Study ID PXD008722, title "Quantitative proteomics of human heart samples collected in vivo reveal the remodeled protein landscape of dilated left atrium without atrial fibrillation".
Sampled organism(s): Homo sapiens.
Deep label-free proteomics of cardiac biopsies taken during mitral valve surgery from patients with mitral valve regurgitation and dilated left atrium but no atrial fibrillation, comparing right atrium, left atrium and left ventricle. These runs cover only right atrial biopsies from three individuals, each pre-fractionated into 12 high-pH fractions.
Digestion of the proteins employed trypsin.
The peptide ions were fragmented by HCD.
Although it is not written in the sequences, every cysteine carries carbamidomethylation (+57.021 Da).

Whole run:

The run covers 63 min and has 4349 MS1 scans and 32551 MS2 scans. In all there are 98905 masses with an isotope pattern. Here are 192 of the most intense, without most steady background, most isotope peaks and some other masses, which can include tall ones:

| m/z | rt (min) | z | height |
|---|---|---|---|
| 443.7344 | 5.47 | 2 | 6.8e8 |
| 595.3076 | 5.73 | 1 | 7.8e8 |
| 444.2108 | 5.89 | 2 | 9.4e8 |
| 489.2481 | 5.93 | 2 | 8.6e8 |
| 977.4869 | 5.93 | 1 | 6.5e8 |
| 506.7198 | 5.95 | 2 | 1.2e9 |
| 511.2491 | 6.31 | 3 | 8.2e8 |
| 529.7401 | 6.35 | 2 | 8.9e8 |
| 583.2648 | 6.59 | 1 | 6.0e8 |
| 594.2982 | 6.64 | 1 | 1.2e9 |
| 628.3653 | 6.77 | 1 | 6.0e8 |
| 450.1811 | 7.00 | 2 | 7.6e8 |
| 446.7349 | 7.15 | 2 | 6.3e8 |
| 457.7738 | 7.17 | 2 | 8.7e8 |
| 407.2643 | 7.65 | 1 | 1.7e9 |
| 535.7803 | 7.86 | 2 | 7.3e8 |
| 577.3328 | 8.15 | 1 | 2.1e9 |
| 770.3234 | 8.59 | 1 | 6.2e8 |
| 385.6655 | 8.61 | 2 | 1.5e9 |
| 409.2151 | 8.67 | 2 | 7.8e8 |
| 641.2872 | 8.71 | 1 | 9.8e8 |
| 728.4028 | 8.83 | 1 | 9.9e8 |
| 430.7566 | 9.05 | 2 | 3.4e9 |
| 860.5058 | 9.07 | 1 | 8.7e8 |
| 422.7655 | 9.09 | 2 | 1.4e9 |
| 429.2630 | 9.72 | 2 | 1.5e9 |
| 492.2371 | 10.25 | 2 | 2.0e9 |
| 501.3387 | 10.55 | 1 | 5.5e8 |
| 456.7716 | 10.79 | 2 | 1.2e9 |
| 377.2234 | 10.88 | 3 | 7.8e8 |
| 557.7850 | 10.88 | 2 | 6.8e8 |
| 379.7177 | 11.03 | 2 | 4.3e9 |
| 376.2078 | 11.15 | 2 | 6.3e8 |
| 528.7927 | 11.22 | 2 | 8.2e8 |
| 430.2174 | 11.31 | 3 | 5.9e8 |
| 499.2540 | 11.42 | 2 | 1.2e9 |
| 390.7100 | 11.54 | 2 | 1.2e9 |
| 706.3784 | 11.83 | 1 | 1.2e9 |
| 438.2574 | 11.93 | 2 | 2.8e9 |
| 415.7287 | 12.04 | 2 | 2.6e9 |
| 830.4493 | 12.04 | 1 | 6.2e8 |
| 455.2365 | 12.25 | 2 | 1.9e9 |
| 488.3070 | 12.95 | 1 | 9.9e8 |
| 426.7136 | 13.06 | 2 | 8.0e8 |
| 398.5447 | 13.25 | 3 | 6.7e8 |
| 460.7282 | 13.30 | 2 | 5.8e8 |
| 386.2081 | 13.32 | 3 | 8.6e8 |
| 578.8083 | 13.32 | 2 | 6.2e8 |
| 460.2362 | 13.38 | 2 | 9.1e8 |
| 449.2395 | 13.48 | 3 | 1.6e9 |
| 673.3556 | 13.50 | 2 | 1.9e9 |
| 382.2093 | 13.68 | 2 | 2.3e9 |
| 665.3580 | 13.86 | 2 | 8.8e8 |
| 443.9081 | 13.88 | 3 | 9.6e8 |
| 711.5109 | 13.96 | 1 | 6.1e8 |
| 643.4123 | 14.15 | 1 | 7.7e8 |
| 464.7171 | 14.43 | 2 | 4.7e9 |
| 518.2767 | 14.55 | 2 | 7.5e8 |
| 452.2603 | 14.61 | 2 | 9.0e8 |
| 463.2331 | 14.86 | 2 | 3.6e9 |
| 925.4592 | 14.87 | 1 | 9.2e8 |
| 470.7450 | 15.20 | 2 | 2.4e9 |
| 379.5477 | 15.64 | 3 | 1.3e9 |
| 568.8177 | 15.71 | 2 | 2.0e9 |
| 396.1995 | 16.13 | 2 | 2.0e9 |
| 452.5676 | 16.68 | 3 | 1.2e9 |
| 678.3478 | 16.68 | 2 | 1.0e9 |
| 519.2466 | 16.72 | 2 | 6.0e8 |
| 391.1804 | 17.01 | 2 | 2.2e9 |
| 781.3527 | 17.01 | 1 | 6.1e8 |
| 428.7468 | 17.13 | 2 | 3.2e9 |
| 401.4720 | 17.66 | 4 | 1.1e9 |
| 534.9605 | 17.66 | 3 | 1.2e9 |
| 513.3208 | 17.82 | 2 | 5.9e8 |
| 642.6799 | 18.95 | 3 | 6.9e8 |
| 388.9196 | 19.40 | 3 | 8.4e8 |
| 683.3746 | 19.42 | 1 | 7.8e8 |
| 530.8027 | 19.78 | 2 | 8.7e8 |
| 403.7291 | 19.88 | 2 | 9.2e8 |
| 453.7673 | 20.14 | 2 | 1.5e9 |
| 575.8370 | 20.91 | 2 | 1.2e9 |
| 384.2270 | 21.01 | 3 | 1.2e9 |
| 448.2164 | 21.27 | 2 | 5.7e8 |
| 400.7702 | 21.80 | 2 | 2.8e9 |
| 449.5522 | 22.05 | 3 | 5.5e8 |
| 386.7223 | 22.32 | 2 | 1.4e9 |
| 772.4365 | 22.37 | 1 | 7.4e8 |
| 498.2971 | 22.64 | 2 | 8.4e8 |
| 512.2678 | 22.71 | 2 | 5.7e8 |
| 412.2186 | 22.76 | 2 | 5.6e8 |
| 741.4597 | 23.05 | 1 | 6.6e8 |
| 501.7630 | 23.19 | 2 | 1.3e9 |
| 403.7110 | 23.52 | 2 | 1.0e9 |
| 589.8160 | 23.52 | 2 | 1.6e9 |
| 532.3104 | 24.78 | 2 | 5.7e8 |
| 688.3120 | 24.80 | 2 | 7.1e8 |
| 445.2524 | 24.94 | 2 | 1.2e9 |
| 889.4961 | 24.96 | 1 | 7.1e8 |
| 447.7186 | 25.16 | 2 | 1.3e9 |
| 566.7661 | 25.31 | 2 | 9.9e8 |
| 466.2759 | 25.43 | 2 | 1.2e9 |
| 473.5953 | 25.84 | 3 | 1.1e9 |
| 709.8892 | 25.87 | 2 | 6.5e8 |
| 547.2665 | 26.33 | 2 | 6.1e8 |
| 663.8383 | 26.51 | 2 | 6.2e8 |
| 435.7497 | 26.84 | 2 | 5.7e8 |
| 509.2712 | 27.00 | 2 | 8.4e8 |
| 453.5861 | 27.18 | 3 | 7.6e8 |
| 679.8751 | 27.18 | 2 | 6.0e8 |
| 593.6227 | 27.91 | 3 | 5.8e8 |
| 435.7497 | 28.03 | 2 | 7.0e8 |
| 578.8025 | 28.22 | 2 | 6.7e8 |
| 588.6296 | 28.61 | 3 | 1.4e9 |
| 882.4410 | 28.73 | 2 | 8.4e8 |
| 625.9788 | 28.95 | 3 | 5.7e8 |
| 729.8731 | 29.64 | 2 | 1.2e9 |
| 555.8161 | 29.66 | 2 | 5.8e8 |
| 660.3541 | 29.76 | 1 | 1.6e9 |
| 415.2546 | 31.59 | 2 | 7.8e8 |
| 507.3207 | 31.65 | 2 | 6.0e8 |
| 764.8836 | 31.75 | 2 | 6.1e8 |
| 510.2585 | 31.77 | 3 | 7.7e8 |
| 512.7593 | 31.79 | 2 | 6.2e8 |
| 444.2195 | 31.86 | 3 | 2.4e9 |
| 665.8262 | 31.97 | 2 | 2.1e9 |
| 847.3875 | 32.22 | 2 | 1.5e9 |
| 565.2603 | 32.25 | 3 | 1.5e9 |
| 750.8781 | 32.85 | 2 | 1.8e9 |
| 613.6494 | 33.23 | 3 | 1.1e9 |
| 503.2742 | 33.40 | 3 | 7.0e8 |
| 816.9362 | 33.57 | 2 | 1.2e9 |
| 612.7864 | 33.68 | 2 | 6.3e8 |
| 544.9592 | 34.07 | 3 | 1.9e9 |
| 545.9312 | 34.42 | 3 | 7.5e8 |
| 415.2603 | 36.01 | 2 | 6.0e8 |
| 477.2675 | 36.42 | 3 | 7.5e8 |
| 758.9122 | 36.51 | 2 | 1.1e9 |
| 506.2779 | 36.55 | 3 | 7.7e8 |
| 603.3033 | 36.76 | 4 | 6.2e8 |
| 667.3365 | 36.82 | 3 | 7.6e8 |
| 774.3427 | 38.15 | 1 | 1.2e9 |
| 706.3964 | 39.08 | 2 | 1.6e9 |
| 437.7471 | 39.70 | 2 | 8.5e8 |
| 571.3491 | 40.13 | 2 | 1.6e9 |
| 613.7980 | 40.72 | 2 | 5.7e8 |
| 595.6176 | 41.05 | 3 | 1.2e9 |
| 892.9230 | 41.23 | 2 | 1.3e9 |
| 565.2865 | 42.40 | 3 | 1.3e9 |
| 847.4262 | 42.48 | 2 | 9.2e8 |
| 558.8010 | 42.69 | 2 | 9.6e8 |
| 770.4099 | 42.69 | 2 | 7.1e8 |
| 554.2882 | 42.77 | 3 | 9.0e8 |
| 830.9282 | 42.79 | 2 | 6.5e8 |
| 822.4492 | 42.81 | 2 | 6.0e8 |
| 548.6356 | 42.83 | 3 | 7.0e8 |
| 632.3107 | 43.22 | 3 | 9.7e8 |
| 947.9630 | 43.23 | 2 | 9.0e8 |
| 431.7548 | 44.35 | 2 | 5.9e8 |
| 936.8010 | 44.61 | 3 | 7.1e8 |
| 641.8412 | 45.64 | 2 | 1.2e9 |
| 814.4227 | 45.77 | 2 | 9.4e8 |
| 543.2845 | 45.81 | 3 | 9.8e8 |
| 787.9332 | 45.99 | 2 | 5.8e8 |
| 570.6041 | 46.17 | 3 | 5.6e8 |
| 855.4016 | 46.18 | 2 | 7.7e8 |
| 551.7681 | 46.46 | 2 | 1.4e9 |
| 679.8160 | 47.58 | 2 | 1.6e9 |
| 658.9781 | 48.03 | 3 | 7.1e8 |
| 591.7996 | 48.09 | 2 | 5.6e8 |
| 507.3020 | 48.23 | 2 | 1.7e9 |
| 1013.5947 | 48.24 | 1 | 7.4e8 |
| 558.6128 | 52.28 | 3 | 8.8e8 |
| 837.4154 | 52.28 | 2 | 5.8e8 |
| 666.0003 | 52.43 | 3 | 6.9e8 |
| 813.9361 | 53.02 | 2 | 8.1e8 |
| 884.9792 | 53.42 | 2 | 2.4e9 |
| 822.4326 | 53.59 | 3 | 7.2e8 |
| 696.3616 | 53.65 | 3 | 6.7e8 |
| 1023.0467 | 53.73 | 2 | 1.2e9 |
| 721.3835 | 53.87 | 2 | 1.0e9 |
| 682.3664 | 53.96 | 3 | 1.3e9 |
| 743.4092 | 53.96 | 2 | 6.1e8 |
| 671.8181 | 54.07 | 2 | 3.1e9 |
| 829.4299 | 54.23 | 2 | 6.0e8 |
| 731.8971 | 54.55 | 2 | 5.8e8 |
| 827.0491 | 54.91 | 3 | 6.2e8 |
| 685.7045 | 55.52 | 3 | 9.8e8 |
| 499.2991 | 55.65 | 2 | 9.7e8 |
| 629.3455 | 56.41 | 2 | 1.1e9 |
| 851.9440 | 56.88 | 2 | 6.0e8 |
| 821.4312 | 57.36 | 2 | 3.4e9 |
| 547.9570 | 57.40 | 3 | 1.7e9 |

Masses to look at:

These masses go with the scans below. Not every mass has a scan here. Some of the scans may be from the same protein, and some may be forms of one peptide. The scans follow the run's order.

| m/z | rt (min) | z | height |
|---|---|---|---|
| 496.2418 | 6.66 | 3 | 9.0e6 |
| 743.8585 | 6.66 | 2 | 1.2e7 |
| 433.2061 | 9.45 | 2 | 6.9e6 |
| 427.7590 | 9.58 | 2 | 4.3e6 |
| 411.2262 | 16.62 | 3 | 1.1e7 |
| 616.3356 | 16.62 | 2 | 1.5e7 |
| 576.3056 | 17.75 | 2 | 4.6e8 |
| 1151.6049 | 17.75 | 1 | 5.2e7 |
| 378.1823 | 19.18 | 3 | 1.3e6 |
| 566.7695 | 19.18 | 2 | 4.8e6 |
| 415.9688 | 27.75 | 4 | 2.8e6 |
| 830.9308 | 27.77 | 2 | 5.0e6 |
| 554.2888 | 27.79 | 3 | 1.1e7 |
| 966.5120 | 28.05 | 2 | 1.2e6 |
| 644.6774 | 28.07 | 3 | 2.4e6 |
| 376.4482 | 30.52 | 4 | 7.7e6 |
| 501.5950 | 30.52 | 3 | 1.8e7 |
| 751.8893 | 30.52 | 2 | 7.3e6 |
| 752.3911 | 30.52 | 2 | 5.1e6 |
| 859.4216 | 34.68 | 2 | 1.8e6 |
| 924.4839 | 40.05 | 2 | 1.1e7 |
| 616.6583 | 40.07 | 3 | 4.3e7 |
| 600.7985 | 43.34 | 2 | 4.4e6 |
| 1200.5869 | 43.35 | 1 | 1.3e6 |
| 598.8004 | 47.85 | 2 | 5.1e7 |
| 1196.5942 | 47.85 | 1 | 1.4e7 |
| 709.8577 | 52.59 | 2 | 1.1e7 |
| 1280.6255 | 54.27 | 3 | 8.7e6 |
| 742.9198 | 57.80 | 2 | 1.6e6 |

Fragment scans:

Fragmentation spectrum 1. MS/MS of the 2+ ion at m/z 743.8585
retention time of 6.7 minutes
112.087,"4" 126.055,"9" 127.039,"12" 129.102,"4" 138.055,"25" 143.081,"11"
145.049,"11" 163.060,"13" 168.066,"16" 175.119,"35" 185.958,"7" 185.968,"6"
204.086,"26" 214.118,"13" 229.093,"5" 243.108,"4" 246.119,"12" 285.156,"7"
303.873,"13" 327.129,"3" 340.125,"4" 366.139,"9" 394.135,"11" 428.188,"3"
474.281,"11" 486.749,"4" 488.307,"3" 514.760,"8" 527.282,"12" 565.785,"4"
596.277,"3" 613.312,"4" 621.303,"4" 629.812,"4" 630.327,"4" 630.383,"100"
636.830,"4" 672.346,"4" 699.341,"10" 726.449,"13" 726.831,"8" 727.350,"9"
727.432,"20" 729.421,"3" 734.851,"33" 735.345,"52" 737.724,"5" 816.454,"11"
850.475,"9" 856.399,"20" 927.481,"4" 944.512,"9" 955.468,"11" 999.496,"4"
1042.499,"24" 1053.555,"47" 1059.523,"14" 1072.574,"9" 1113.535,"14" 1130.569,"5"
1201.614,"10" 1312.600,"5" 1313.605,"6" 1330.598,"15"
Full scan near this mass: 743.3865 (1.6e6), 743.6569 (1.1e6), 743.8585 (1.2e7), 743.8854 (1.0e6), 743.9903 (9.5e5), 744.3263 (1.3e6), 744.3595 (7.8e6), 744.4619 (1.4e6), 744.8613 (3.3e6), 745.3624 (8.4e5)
Assignment: GGNQASVENGNAGRR
Reliability: 90%
From: Extracellular superoxide dismutase [Cu-Zn] (SOD3, P08294)
Labelled peaks: imm(R-NH3) (112.087); y1+ (175.119); b3+ (229.093); internal-GNA (243.108); b4-NH3+ (340.125); b5+ (428.188); y9++ (486.749); y11++ (565.785); b7-H2O+ (596.277); y6-NH3+ (613.312); y12-NH3++ (621.303); y12++ (629.812); y7-NH3+ (727.350); p-H2O++ (734.851); p-NH3++ (735.345); y8-NH3+ (856.399); y9-NH3+ (955.468); y10-NH3+ (1042.499); y10+ (1059.523); y11-NH3+ (1113.535); y11+ (1130.569); b14+ (1312.600); b14+ 13C (1313.605)

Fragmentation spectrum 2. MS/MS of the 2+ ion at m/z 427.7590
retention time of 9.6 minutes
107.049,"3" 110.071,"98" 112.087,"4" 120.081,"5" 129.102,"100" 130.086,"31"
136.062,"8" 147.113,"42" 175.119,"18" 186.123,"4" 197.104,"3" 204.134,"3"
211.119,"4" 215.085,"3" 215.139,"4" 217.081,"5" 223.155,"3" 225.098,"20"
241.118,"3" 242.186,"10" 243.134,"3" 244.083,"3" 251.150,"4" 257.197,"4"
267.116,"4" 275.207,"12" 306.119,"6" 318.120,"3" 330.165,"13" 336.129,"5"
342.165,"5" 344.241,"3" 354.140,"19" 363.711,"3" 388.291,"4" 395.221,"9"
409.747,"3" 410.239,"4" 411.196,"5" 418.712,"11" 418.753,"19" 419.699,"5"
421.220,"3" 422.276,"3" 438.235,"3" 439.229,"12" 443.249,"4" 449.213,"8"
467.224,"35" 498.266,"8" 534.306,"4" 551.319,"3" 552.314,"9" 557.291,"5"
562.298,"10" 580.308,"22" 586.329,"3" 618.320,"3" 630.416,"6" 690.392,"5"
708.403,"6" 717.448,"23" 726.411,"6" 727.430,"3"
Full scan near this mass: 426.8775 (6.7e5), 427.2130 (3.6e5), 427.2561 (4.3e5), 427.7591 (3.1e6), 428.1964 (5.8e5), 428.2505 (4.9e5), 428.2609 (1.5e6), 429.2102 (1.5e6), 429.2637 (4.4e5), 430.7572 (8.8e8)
Assignment: HSEILKK
Reliability: 99%
From: Glycogen phosphorylase, muscle form (PYGM, P11217)
Labelled peaks: imm(H) (110.071); y1-H2O+ (129.102); y1-NH3+ (130.086); y1+ (147.113); a2+ (197.104); internal-EI-CO (215.139); internal-SE (217.081); b2+ (225.098); internal-LK (242.186); internal-EI (243.134); y2-H2O+ (257.197); y2+ (275.207); internal-SEI (330.165); b3-H2O+ (336.129); b3+ (354.140); y3+ (388.291); p-H2O++ (418.753); a4+ (439.229); internal-SEIL (443.249); b4-H2O+ (449.213); b4+ (467.224); a5+ (552.314); b5-H2O+ (562.298); b5+ (580.308); y5+ (630.416); b6-H2O+ (690.392); b6+ (708.403); y6+ (717.448)

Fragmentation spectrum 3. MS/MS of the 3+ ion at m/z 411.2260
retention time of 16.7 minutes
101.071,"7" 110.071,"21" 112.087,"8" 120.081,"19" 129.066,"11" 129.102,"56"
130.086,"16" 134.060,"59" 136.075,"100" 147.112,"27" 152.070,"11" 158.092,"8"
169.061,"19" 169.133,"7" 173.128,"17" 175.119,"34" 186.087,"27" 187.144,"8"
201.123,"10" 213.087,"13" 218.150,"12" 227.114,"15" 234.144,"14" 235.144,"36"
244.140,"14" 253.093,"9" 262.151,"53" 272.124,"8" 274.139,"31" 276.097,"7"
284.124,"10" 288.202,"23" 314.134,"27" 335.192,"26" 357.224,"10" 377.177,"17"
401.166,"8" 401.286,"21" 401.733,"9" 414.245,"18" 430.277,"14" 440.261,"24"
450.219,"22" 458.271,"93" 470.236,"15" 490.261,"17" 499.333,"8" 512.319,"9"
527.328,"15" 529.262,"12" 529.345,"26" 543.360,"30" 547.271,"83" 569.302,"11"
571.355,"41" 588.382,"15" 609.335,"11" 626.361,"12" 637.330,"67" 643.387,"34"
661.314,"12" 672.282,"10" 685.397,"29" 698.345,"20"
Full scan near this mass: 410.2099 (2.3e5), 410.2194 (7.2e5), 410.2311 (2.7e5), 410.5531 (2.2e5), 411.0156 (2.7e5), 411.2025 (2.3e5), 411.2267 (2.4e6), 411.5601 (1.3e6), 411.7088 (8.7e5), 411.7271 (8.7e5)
Assignment: SRITINPDTSK
Reliability: 99%
From: Immunoglobulin heavy variable 6-1 (IGHV6-1, A0A0B4J1U7)
Labelled peaks: imm(R-NH3) (112.087); y1-H2O+ (129.102); y1-NH3+ (130.086); y1+ (147.112); b2-NH3+ (227.114); y2+ (234.144); b2+ (244.140); y5++ (274.139); internal-PDT (314.134); y3+ (335.192); b3+ (357.224); internal-PDTS (401.166); a4+ (430.277); b4-H2O+ (440.261); y4+ (450.219); b4+ (458.271); y5-H2O+ (529.262); a5+ (543.360); y5+ (547.271); b5+ (571.355); y6+ (661.314); b6+ (685.397)

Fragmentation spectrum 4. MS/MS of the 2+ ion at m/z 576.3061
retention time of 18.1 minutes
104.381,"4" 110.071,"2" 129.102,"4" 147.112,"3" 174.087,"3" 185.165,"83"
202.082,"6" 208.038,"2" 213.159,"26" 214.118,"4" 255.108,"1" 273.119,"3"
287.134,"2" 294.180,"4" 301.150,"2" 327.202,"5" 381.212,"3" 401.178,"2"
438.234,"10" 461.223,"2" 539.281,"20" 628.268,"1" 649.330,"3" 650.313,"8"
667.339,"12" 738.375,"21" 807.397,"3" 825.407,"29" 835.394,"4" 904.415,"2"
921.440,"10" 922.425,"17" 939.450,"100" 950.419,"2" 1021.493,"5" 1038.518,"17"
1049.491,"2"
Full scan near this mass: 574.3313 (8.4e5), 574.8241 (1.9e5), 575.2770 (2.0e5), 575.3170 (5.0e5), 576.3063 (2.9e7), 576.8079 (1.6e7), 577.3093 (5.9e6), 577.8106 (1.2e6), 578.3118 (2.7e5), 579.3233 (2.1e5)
Assignment: IVNSAQTGSFK
Reliability: 99%
From: ATP synthase F(0) complex subunit g, mitochondrial (ATP5MG, O75964)
Labelled peaks: y1-H2O+ (129.102); y1+ (147.112); internal-NS-CO (174.087); a2+ (185.165); internal-NS (202.082); b2+ (213.159); internal-VN (214.118); internal-NSA-H2O (255.108); internal-NSA (273.119); internal-SAQ (287.134); y2+ (294.180); internal-VNS (301.150); b3+ (327.202); y3+ (381.212); internal-NSAQ (401.178); y4+ (438.234); y9-H2O++ (461.223); y5+ (539.281); y6-H2O+ (649.330); y6-NH3+ (650.313); y6+ (667.339); y7+ (738.375); y8-H2O+ (807.397); y8+ (825.407); y9-H2O+ (921.440); y9-NH3+ (922.425); y9+ (939.450); y10-NH3+ (1021.493); y10+ (1038.518)

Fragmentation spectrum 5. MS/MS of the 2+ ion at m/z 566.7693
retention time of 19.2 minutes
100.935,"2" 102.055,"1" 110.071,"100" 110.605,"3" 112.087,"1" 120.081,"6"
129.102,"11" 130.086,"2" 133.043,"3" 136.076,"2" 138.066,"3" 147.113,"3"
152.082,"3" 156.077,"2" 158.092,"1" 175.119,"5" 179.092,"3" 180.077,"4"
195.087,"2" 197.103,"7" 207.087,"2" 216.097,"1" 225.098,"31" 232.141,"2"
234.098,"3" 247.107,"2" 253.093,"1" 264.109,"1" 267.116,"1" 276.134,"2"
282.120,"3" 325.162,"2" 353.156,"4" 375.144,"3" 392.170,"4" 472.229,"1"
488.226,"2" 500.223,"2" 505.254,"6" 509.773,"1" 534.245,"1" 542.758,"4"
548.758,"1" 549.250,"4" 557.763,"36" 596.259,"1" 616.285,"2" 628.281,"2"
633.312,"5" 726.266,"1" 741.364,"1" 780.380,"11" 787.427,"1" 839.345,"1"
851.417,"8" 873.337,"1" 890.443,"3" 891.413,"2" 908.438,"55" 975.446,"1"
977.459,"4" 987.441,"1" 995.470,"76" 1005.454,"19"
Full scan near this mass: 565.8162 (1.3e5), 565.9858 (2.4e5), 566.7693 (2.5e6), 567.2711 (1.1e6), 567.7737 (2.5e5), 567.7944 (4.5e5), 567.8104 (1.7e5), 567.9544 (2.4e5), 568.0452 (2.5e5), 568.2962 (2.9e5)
Assignment: HSGAFQLCGR
Reliability: 99%
From: E3 ubiquitin-protein ligase UBR1 (UBR1, Q8IWV7)
Labelled peaks: imm(H) (110.071); imm(R-NH3) (112.087); imm(F) (120.081); imm(C(cam)) (133.043); y1-NH3+ (158.092); y1+ (175.119); a2+ (197.103); b2-H2O+ (207.087); internal-SGA (216.097); b2+ (225.098); y2+ (232.141); b3-H2O+ (264.109); internal-FQ (276.134); b3+ (282.120); a4+ (325.162); b4+ (353.156); y3-NH3+ (375.144); y3+ (392.170); a5+ (472.229); y4-NH3+ (488.226); b5+ (500.223); y4+ (505.254); internal-FQLC (549.250); p-H2O++ (557.763); y5-NH3+ (616.285); b6+ (628.281); y5+ (633.312); b7+ (741.364); y6+ (780.380); y7+ (851.417); y8-NH3+ (891.413); y8+ (908.438); y9-H2O+ (977.459); y9+ (995.470)

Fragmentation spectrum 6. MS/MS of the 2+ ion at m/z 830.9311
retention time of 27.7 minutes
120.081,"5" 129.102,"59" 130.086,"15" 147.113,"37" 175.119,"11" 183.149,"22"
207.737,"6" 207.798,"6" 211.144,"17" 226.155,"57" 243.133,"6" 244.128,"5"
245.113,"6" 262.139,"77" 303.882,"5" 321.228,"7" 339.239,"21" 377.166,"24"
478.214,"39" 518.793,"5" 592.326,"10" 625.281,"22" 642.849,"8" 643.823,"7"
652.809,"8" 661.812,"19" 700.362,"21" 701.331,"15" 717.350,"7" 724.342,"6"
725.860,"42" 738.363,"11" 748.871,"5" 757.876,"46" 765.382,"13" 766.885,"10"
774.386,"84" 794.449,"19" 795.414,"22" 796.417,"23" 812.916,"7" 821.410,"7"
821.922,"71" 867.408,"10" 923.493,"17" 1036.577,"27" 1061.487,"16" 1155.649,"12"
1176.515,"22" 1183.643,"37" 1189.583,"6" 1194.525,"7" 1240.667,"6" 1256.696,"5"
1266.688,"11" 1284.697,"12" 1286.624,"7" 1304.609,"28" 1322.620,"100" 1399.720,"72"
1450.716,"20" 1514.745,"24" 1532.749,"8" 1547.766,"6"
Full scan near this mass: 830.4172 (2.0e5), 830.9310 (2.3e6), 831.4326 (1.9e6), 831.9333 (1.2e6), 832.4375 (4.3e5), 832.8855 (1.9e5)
Assignment: LPKPSRDELFTDDK
Reliability: 99%
From: Carnitine O-palmitoyltransferase 2, mitochondrial (CPT2, P23786)
Labelled peaks: imm(F) (120.081); y1-H2O+ (129.102); y1-NH3+ (130.086); y1+ (147.113); a2+ (183.149); b2+ (211.144); internal-PK (226.155); internal-EL (243.133); y2-H2O+ (244.128); y2-NH3+ (245.113); y2+ (262.139); b3-H2O+ (321.228); b3+ (339.239); y3+ (377.166); y4+ (478.214); b9++ (518.793); b10++ (592.326); y5+ (625.281); b11++ (642.849); y11-H2O++ (652.809); y11++ (661.812); b12++ (700.362); y12-NH3++ (717.350); y12++ (725.860); y6+ (738.363); b13-H2O++ (748.871); b13++ (757.876); y13-H2O++ (765.382); y13++ (774.386); b7+ (794.449); p-H2O++ (821.922); y7+ (867.408); b8+ (923.493); b9+ (1036.577); a10+ (1155.649); b10+ (1183.643); a11+ (1256.696); b11-H2O+ (1266.688); b11+ (1284.697); y11-H2O+ (1304.609); y11+ (1322.620); b12+ (1399.720); y12+ (1450.716); b13+ (1514.745); y13+ (1547.766)

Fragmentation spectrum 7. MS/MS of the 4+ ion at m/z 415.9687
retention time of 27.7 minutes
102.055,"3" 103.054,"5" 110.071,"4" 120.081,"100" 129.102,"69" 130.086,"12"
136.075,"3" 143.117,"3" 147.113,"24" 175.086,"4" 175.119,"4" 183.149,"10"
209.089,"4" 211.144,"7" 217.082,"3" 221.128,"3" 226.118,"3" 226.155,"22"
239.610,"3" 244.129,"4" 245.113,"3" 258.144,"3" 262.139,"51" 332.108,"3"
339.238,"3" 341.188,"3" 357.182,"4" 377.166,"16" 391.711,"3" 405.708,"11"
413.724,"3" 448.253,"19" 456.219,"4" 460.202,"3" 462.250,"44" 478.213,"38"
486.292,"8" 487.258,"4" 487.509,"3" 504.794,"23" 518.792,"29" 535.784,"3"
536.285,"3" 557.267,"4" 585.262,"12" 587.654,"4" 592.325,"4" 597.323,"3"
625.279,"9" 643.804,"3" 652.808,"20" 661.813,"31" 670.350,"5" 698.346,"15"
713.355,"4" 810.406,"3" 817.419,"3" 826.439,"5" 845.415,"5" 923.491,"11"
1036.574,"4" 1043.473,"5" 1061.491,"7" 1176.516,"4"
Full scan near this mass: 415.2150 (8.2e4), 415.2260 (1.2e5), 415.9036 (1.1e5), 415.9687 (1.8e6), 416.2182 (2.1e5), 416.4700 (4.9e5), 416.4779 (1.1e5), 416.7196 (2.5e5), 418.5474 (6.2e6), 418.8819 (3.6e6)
The same neutral mass as scan 6, in a different charge state and at about the same time. Shared peaks include scan 6's b9++, b10++, y1+, y2+, y3+, y4+, y5+ and y11++.
Assignment: LPKPSRDELFTDDK
Reliability: 99%
From: Carnitine O-palmitoyltransferase 2, mitochondrial (CPT2, P23786)
Labelled peaks: imm(E) (102.055); imm(F) (120.081); y1-H2O+ (129.102); y1-NH3+ (130.086); y1+ (147.113); a2+ (183.149); b2+ (211.144); internal-TD (217.082); internal-PK (226.155); y4++ (239.610); y2-H2O+ (244.129); y2-NH3+ (245.113); y2+ (262.139); internal-TDD (332.108); b3+ (339.238); y3+ (377.166); internal-PSRD (456.219); y4-H2O+ (460.202); b8++ (462.250); y4+ (478.213); b9++ (518.792); internal-PSRDE (585.262); b10++ (592.325); y5+ (625.279); y11-H2O++ (652.808); y11++ (661.813); internal-PSRDEL (698.346); b8+ (923.491); b9+ (1036.574)

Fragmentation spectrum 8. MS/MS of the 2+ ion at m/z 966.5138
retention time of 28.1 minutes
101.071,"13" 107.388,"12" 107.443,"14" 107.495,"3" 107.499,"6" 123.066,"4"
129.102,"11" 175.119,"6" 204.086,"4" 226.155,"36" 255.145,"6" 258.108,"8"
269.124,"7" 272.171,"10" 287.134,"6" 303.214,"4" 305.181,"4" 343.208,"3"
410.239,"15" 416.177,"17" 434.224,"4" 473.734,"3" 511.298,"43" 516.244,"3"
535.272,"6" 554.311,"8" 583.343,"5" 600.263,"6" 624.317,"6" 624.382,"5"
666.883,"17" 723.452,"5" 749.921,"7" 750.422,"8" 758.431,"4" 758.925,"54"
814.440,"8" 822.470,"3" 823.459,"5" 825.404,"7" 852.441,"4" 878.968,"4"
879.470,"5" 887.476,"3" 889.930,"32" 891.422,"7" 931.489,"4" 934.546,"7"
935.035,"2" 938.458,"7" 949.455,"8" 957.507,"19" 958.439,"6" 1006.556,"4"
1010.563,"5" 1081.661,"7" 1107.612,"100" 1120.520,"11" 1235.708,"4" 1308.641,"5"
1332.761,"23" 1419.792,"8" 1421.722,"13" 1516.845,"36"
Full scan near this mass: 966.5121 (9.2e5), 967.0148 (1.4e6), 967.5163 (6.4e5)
Assignment: ASQEPSPKPGTEVIPAAPR
Reliability: 99%
From: FLYWCH family member 2 (FLYWCH2, Q96CP2)
Labelled peaks: imm(Q) (101.071); y1+ (175.119); internal-PK (226.155); y2-NH3+ (255.145); internal-QE (258.108); b3-H2O+ (269.124); y2+ (272.171); b3+ (287.134); y3+ (343.208); internal-PSPK (410.239); b4+ (416.177); y5+ (511.298); y11++ (554.311); b6+ (600.263); y6+ (624.382); y13++ (666.883); y7+ (723.452); y15-H2O++ (749.921); y15-H2O++ 13C (750.422); y15++ (758.925); y16-H2O++ (814.440); b8+ (825.404); y17-NH3++ (878.968); y17-NH3++ 13C (879.470); y17++ (887.476); p-H2O++ (957.507); y10+ (1010.563); y11+ (1107.612); y12+ (1235.708); b13+ (1308.641); y13+ (1332.761); y14+ (1419.792); b14+ (1421.722); y15+ (1516.845)

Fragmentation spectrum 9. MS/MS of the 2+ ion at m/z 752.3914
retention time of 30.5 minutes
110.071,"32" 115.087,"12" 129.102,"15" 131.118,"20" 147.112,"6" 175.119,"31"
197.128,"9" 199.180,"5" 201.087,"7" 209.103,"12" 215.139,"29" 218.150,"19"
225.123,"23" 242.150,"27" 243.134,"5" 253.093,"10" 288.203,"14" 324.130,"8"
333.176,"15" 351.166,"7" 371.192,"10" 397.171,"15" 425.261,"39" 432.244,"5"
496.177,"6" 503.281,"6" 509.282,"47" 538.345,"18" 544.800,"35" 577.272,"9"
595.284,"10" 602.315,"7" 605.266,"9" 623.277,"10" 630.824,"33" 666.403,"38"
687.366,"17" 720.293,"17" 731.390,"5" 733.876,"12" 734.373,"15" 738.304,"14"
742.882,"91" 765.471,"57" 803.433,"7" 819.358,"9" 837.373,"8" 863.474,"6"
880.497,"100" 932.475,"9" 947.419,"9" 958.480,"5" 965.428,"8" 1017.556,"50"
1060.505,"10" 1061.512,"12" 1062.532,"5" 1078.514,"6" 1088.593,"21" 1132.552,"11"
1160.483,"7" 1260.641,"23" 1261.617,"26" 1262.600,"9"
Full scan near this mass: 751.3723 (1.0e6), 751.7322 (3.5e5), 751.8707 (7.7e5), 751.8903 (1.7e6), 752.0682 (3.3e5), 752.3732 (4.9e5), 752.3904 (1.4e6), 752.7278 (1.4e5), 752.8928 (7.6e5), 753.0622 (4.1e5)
Assignment: ELGDAHDVQIHLR as its M+1 isotope
Reliability: 99%
From: Coiled-coil domain-containing protein 141 (CCDC141, Q6ZP82)
Labelled peaks: imm(H) (110.071); y1+ (175.119); internal-AH (209.103); a2+ (215.139); b2-H2O+ (225.123); internal-QI (242.150); b2+ (243.134); internal-HD (253.093); y2+ (288.203); internal-DAH (324.130); b4-H2O+ (397.171); y3+ (425.261); y7-NH3++ (432.244); y8++ (509.282); y4+ (538.345); y9++ (544.800); a6+ (595.284); y10++ (602.315); b6-H2O+ (605.266); b6+ (623.277); y11++ (630.824); y5+ (666.403); y12++ (687.366); b7-H2O+ (720.293); b7+ (738.304); p-H2O++ (742.882); y6+ (765.471); b8-H2O+ (819.358); b8+ (837.373); y7-NH3+ (863.474); y7+ (880.497); b9-H2O+ (947.419); b9+ (965.428); y8+ (1017.556); b10-H2O+ (1060.505); b10-H2O+ 13C (1061.512); b10+ (1078.514); y9+ (1088.593); y11+ (1260.641)

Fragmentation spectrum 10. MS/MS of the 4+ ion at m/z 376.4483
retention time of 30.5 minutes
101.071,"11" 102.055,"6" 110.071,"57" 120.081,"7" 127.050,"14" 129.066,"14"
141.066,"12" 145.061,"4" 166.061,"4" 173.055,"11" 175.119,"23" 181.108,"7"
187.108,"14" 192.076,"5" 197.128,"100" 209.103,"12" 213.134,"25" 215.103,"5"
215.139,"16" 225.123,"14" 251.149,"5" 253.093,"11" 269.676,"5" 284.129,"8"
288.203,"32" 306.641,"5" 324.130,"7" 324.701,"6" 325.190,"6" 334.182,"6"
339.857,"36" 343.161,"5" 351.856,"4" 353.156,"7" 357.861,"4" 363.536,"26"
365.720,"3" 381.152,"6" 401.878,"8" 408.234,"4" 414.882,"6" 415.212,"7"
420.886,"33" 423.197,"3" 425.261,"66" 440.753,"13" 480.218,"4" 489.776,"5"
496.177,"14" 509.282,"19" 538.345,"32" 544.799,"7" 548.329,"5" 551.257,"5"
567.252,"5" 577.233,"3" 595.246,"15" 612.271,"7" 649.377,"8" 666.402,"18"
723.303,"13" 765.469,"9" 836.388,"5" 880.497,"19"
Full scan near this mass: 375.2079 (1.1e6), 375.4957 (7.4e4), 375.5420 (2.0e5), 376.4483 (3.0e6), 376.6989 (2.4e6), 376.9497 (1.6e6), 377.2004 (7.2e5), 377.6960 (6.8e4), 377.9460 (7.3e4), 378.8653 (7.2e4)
Assignment: ELGDAHDVQIHLR
Reliability: 99%
From: Coiled-coil domain-containing protein 141 (CCDC141, Q6ZP82)
Labelled peaks: imm(Q) (101.071); a1+ (102.055); imm(H) (110.071); internal-GD-CO (145.061); internal-GD (173.055); y1+ (175.119); internal-AH-CO (181.108); internal-DV-CO (187.108); internal-AH (209.103); y3++ (213.134); internal-DV (215.103); a2+ (215.139); b2-H2O+ (225.123); internal-IH (251.149); internal-HD (253.093); y4++ (269.676); y2+ (288.203); internal-DAH (324.130); y5-NH3++ (325.190); y8+++ (339.857); internal-DVQ (343.161); y9+++ (363.536); internal-GDAH (381.152); y10+++ (401.878); y3-NH3+ (408.234); y11+++ (420.886); internal-AHDV (423.197); y3+ (425.261); y7++ (440.753); internal-HDVQ (480.218); y8++ (509.282); y4+ (538.345); y9++ (544.799); y5-NH3+ (649.377); y5+ (666.402); y6+ (765.469); y7+ (880.497)

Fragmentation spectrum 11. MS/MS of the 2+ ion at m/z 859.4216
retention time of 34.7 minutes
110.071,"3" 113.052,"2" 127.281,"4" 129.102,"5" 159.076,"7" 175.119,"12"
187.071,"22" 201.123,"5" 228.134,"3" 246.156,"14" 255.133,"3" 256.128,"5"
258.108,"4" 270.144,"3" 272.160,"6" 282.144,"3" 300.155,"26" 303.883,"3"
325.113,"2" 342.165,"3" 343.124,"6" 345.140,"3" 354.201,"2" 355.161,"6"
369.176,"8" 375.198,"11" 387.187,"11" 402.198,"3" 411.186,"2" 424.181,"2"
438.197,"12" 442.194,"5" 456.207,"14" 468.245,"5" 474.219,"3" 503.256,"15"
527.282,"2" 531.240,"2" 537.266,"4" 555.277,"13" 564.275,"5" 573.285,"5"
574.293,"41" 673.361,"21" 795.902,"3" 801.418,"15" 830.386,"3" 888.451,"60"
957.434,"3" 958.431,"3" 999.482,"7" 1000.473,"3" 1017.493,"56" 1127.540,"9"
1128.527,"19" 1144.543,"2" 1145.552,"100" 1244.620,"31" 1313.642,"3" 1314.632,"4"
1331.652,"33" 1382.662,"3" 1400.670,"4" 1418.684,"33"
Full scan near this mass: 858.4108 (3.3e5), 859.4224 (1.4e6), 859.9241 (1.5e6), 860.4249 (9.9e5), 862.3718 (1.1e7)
Assignment: DALSSVQESQVAQQ[+0.9840]AR
Reliability: 98%
From: Apolipoprotein C-III (APOC3, P02656)
Labelled peaks: a2+ (159.076); y1+ (175.119); b2+ (187.071); internal-LS (201.123); internal-VQ (228.134); y2+ (246.156); internal-QE (258.108); a3+ (272.160); b3-H2O+ (282.144); b3+ (300.155); internal-QES (345.140); b4-H2O+ (369.176); y3+ (375.198); b4+ (387.187); internal-SSVQ (402.198); b5-H2O+ (456.207); b5+ (474.219); y4+ (503.256); b6-H2O+ (555.277); y10-H2O++ (564.275); b6+ (573.285); y5+ (574.293); y6+ (673.361); y7+ (801.418); b8+ (830.386); y8+ (888.451); y9-H2O+ (999.482); y9-NH3+ (1000.473); y9+ (1017.493); y10-NH3+ (1128.527); b11+ (1144.543); y10+ (1145.552); y11+ (1244.620); y12-H2O+ (1313.642); y12-NH3+ (1314.632); y12+ (1331.652); y13-H2O+ (1400.670); y13+ (1418.684)

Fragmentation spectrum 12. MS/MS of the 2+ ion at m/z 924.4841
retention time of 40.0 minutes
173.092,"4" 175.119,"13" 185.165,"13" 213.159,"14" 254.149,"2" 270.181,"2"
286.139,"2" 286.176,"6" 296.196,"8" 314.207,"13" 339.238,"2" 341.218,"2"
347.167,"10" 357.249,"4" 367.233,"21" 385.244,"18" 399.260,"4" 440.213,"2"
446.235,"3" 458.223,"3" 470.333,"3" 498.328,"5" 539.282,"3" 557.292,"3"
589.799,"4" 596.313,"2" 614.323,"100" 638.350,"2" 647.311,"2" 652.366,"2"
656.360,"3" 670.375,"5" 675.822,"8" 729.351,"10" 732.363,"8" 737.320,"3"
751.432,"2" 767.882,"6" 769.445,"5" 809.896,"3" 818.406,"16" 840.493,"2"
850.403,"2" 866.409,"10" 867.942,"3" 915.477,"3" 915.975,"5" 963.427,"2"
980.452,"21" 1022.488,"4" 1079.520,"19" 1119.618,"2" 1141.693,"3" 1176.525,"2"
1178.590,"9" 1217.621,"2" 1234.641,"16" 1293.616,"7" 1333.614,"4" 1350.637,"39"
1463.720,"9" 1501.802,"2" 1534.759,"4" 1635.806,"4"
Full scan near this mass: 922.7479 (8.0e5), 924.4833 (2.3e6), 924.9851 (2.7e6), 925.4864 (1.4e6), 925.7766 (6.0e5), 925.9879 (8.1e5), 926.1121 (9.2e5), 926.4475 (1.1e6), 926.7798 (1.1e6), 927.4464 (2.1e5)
Assignment: LVTAIGDVVNHDPAVGDR
Reliability: 99%
From: Glycogen phosphorylase, muscle form (PYGM, P11217)
Labelled peaks: internal-TA (173.092); y1+ (175.119); a2+ (185.165); b2+ (213.159); internal-IGD (286.139); internal-TAI (286.176); b3-H2O+ (296.196); b3+ (314.207); y3+ (347.167); a4+ (357.249); b4-H2O+ (367.233); b4+ (385.244); internal-PAVGD (440.213); y4+ (446.235); a5+ (470.333); b5+ (498.328); y11++ (589.799); y6-H2O+ (596.313); y6+ (614.323); y12++ (647.311); b7-H2O+ (652.366); b7+ (670.375); y13++ (675.822); y7+ (729.351); y14++ (732.363); b8-H2O+ (751.432); y15++ (767.882); b8+ (769.445); y16-NH3++ (809.896); y16++ (818.406); y8+ (866.409); y17++ (867.942); p-H2O++ (915.477); p-NH3++ (915.975); y9-NH3+ (963.427); y9+ (980.452); y10+ (1079.520); b11+ (1119.618); y11+ (1178.590); b12-NH3+ (1217.621); b12+ (1234.641); y12+ (1293.616); y13-NH3+ (1333.614); y13+ (1350.637); y14+ (1463.720); b15+ (1501.802); y15+ (1534.759); y16+ (1635.806)

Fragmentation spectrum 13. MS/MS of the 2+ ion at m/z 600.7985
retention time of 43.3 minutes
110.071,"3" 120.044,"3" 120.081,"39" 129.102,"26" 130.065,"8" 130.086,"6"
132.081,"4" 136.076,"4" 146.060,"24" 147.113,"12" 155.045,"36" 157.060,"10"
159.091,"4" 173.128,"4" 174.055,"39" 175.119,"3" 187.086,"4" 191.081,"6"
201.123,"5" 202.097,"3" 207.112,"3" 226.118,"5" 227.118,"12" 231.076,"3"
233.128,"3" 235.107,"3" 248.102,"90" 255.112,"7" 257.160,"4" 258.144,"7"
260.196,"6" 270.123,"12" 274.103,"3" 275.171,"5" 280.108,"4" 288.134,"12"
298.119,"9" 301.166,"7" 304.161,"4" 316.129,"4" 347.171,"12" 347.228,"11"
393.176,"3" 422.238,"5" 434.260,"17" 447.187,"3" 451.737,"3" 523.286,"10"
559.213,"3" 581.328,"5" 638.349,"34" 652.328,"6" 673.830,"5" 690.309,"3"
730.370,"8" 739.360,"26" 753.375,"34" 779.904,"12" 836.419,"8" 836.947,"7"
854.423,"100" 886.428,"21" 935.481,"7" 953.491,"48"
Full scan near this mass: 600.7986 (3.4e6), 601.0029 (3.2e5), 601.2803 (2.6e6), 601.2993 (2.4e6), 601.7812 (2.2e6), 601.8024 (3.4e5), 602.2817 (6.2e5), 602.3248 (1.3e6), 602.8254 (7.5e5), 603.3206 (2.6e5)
Assignment: GW[+3.9949]VTDGFSSLK
Reliability: 90%
From: Apolipoprotein C-III (APOC3, P02656)
Labelled peaks: imm(F) (120.081); y1-H2O+ (129.102); y1-NH3+ (130.086); y1+ (147.113); imm(W) (159.091); internal-VT-CO (173.128); internal-VT (201.123); internal-FS-CO (207.112); internal-FS (235.107); b2+ (248.102); y2+ (260.196); internal-TDG (274.103); b3+ (347.171); y3+ (347.228); y4+ (434.260); y5+ (581.328); y6+ (638.349); y7+ (753.375); y8-H2O+ (836.419); y8+ (854.423); y9-H2O+ (935.481); y9+ (953.491)

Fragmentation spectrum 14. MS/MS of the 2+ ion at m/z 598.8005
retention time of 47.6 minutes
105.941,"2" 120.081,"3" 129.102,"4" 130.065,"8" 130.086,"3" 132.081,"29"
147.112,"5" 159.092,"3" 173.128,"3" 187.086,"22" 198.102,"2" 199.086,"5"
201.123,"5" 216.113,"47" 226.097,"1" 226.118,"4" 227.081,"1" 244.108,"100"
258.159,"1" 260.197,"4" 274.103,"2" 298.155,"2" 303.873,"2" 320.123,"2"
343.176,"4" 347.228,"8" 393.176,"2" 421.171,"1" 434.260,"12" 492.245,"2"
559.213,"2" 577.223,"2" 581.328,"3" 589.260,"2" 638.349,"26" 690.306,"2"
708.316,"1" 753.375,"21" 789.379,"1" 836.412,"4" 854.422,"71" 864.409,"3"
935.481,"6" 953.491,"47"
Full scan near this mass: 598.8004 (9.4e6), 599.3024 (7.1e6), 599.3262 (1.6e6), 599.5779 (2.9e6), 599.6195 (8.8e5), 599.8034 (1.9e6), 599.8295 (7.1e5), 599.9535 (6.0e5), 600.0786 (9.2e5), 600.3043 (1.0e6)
Compared with scan 13, the neutral mass is about 4.00 Da lighter. Recurring here: scan 13's y2+, y3+, y4+, y5+, y6+, y7+, y8+ and y9+. Moved by the same mass: that scan's b2+ to 244.108, b3+ to 343.176.
Assignment: GWVTDGFSSLK
Reliability: 99%
From: Apolipoprotein C-III (APOC3, P02656)
Labelled peaks: imm(F) (120.081); y1-H2O+ (129.102); y1-NH3+ (130.086); y1+ (147.112); imm(W) (159.092); internal-VT-CO (173.128); internal-VT (201.123); a2+ (216.113); b2-H2O+ (226.097); b2+ (244.108); y2+ (260.197); internal-TDG (274.103); internal-DGF (320.123); b3+ (343.176); y3+ (347.228); internal-TDGF (421.171); y4+ (434.260); y5+ (581.328); y6+ (638.349); y7+ (753.375); y8-H2O+ (836.412); y8+ (854.422); y9-H2O+ (935.481); y9+ (953.491)

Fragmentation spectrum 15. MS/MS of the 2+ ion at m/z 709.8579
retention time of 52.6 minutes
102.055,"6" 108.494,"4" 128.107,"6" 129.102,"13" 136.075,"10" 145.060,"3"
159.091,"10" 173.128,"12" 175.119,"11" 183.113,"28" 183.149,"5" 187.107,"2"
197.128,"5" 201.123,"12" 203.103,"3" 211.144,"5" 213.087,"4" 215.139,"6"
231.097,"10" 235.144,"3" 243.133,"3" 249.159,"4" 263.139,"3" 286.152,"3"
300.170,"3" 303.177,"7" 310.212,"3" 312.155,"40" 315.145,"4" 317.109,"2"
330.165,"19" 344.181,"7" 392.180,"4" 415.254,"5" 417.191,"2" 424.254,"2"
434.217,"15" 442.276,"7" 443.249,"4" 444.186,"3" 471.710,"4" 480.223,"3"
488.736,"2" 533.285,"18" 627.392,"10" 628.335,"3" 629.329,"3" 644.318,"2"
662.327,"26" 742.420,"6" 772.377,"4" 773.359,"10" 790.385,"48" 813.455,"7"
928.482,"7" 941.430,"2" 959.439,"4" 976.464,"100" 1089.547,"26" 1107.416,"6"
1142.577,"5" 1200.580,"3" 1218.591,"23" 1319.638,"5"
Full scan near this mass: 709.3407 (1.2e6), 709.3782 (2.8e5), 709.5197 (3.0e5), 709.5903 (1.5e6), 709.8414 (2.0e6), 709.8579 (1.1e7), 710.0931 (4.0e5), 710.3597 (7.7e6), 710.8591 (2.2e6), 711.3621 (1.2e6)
Assignment: VTEIWQEVMQR
Reliability: 99%
From: Extracellular superoxide dismutase [Cu-Zn] (SOD3, P08294)
Labelled peaks: imm(E) (102.055); imm(W) (159.091); a2+ (173.128); y1+ (175.119); b2-H2O+ (183.113); b2+ (201.123); internal-TE-CO (203.103); internal-TE-H2O (213.087); internal-EI-CO (215.139); internal-TE (231.097); internal-EI (243.133); y2-NH3+ (286.152); internal-IW (300.170); y2+ (303.177); b3-H2O+ (312.155); internal-WQ (315.145); b3+ (330.165); internal-TEI (344.181); a4+ (415.254); y3-NH3+ (417.191); y3+ (434.217); b4+ (443.249); internal-WQE (444.186); y7-NH3++ (480.223); y7++ (488.736); y4+ (533.285); b5+ (629.329); y5-H2O+ (644.318); y5+ (662.327); y6-H2O+ (772.377); y6-NH3+ (773.359); y6+ (790.385); y7-NH3+ (959.439); y7+ (976.464); y8+ (1089.547); y9-H2O+ (1200.580); y9+ (1218.591); y10+ (1319.638)

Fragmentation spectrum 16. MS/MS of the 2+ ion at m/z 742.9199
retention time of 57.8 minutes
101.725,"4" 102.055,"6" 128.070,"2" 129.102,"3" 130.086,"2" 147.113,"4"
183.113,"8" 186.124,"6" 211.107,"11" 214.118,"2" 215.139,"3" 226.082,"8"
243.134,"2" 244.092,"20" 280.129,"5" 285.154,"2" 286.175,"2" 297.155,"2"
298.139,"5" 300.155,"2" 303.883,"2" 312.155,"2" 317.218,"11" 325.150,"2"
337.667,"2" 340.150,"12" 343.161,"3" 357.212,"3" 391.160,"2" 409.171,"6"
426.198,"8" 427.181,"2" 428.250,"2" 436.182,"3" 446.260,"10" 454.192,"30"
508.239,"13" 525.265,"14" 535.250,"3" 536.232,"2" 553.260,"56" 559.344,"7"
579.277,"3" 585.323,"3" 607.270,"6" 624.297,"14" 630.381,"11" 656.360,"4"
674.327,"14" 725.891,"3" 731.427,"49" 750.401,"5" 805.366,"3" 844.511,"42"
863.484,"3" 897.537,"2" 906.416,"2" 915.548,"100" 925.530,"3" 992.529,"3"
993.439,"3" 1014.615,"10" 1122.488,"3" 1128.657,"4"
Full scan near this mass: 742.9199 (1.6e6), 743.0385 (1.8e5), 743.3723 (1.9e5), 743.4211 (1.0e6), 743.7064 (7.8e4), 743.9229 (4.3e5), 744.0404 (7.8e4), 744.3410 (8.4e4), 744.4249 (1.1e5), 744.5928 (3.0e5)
Assignment: no confident match

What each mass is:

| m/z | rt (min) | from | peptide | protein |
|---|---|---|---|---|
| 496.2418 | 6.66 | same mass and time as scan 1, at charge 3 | GGNQASVENGNAGRR | SOD3 |
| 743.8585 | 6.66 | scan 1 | GGNQASVENGNAGRR | SOD3 |
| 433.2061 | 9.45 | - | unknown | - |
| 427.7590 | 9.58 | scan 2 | HSEILKK | PYGM |
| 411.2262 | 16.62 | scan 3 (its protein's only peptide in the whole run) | SRITINPDTSK | IGHV6-1 (rests on one peptide) |
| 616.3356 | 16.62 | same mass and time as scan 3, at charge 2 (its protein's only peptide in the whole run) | SRITINPDTSK | IGHV6-1 (rests on one peptide) |
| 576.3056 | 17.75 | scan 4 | IVNSAQTGSFK | ATP5MG |
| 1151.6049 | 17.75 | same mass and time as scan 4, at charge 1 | IVNSAQTGSFK | ATP5MG |
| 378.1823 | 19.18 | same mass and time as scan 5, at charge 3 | HSGAFQLCGR | UBR1 |
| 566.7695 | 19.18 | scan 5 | HSGAFQLCGR | UBR1 |
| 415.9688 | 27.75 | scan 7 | LPKPSRDELFTDDK | CPT2 |
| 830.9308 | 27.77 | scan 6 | LPKPSRDELFTDDK | CPT2 |
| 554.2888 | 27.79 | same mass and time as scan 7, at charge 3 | LPKPSRDELFTDDK | CPT2 |
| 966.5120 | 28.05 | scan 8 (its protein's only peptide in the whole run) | ASQEPSPKPGTEVIPAAPR | FLYWCH2 (rests on one peptide) |
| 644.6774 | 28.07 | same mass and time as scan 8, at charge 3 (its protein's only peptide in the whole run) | ASQEPSPKPGTEVIPAAPR | FLYWCH2 (rests on one peptide) |
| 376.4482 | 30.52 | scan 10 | ELGDAHDVQIHLR | CCDC141 |
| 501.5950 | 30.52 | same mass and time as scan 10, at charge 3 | ELGDAHDVQIHLR | CCDC141 |
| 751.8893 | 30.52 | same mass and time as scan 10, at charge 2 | ELGDAHDVQIHLR | CCDC141 |
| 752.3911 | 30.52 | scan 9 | ELGDAHDVQIHLR as its M+1 isotope | CCDC141 |
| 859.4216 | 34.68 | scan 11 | DALSSVQESQVAQQ[+0.9840]AR | APOC3 |
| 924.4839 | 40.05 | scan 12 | LVTAIGDVVNHDPAVGDR | PYGM |
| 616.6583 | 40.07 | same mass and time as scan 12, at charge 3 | LVTAIGDVVNHDPAVGDR | PYGM |
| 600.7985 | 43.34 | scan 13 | GW[+3.9949]VTDGFSSLK | APOC3 |
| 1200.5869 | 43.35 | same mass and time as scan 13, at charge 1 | GW[+3.9949]VTDGFSSLK | APOC3 |
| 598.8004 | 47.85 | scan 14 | GWVTDGFSSLK | APOC3 |
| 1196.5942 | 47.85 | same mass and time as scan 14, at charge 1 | GWVTDGFSSLK | APOC3 |
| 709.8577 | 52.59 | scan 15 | VTEIWQEVMQR | SOD3 |
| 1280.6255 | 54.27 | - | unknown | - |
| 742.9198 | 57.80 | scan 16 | unknown | - |

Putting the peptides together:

- Scans 1 and 15: 2 peptides of Extracellular superoxide dismutase [Cu-Zn] (SOD3, P08294). These scans cover residues 42-52 and 190-204 of its 240 residues.
- Scans 2 and 12: 2 peptides of Glycogen phosphorylase, muscle form (PYGM, P11217). These scans cover residues 460-466 and 623-640 of its 842 residues.
- Scans 11, 13 and 14: 2 peptides of Apolipoprotein C-III (APOC3, P02656). These scans cover residues 45-71 of its 99 residues.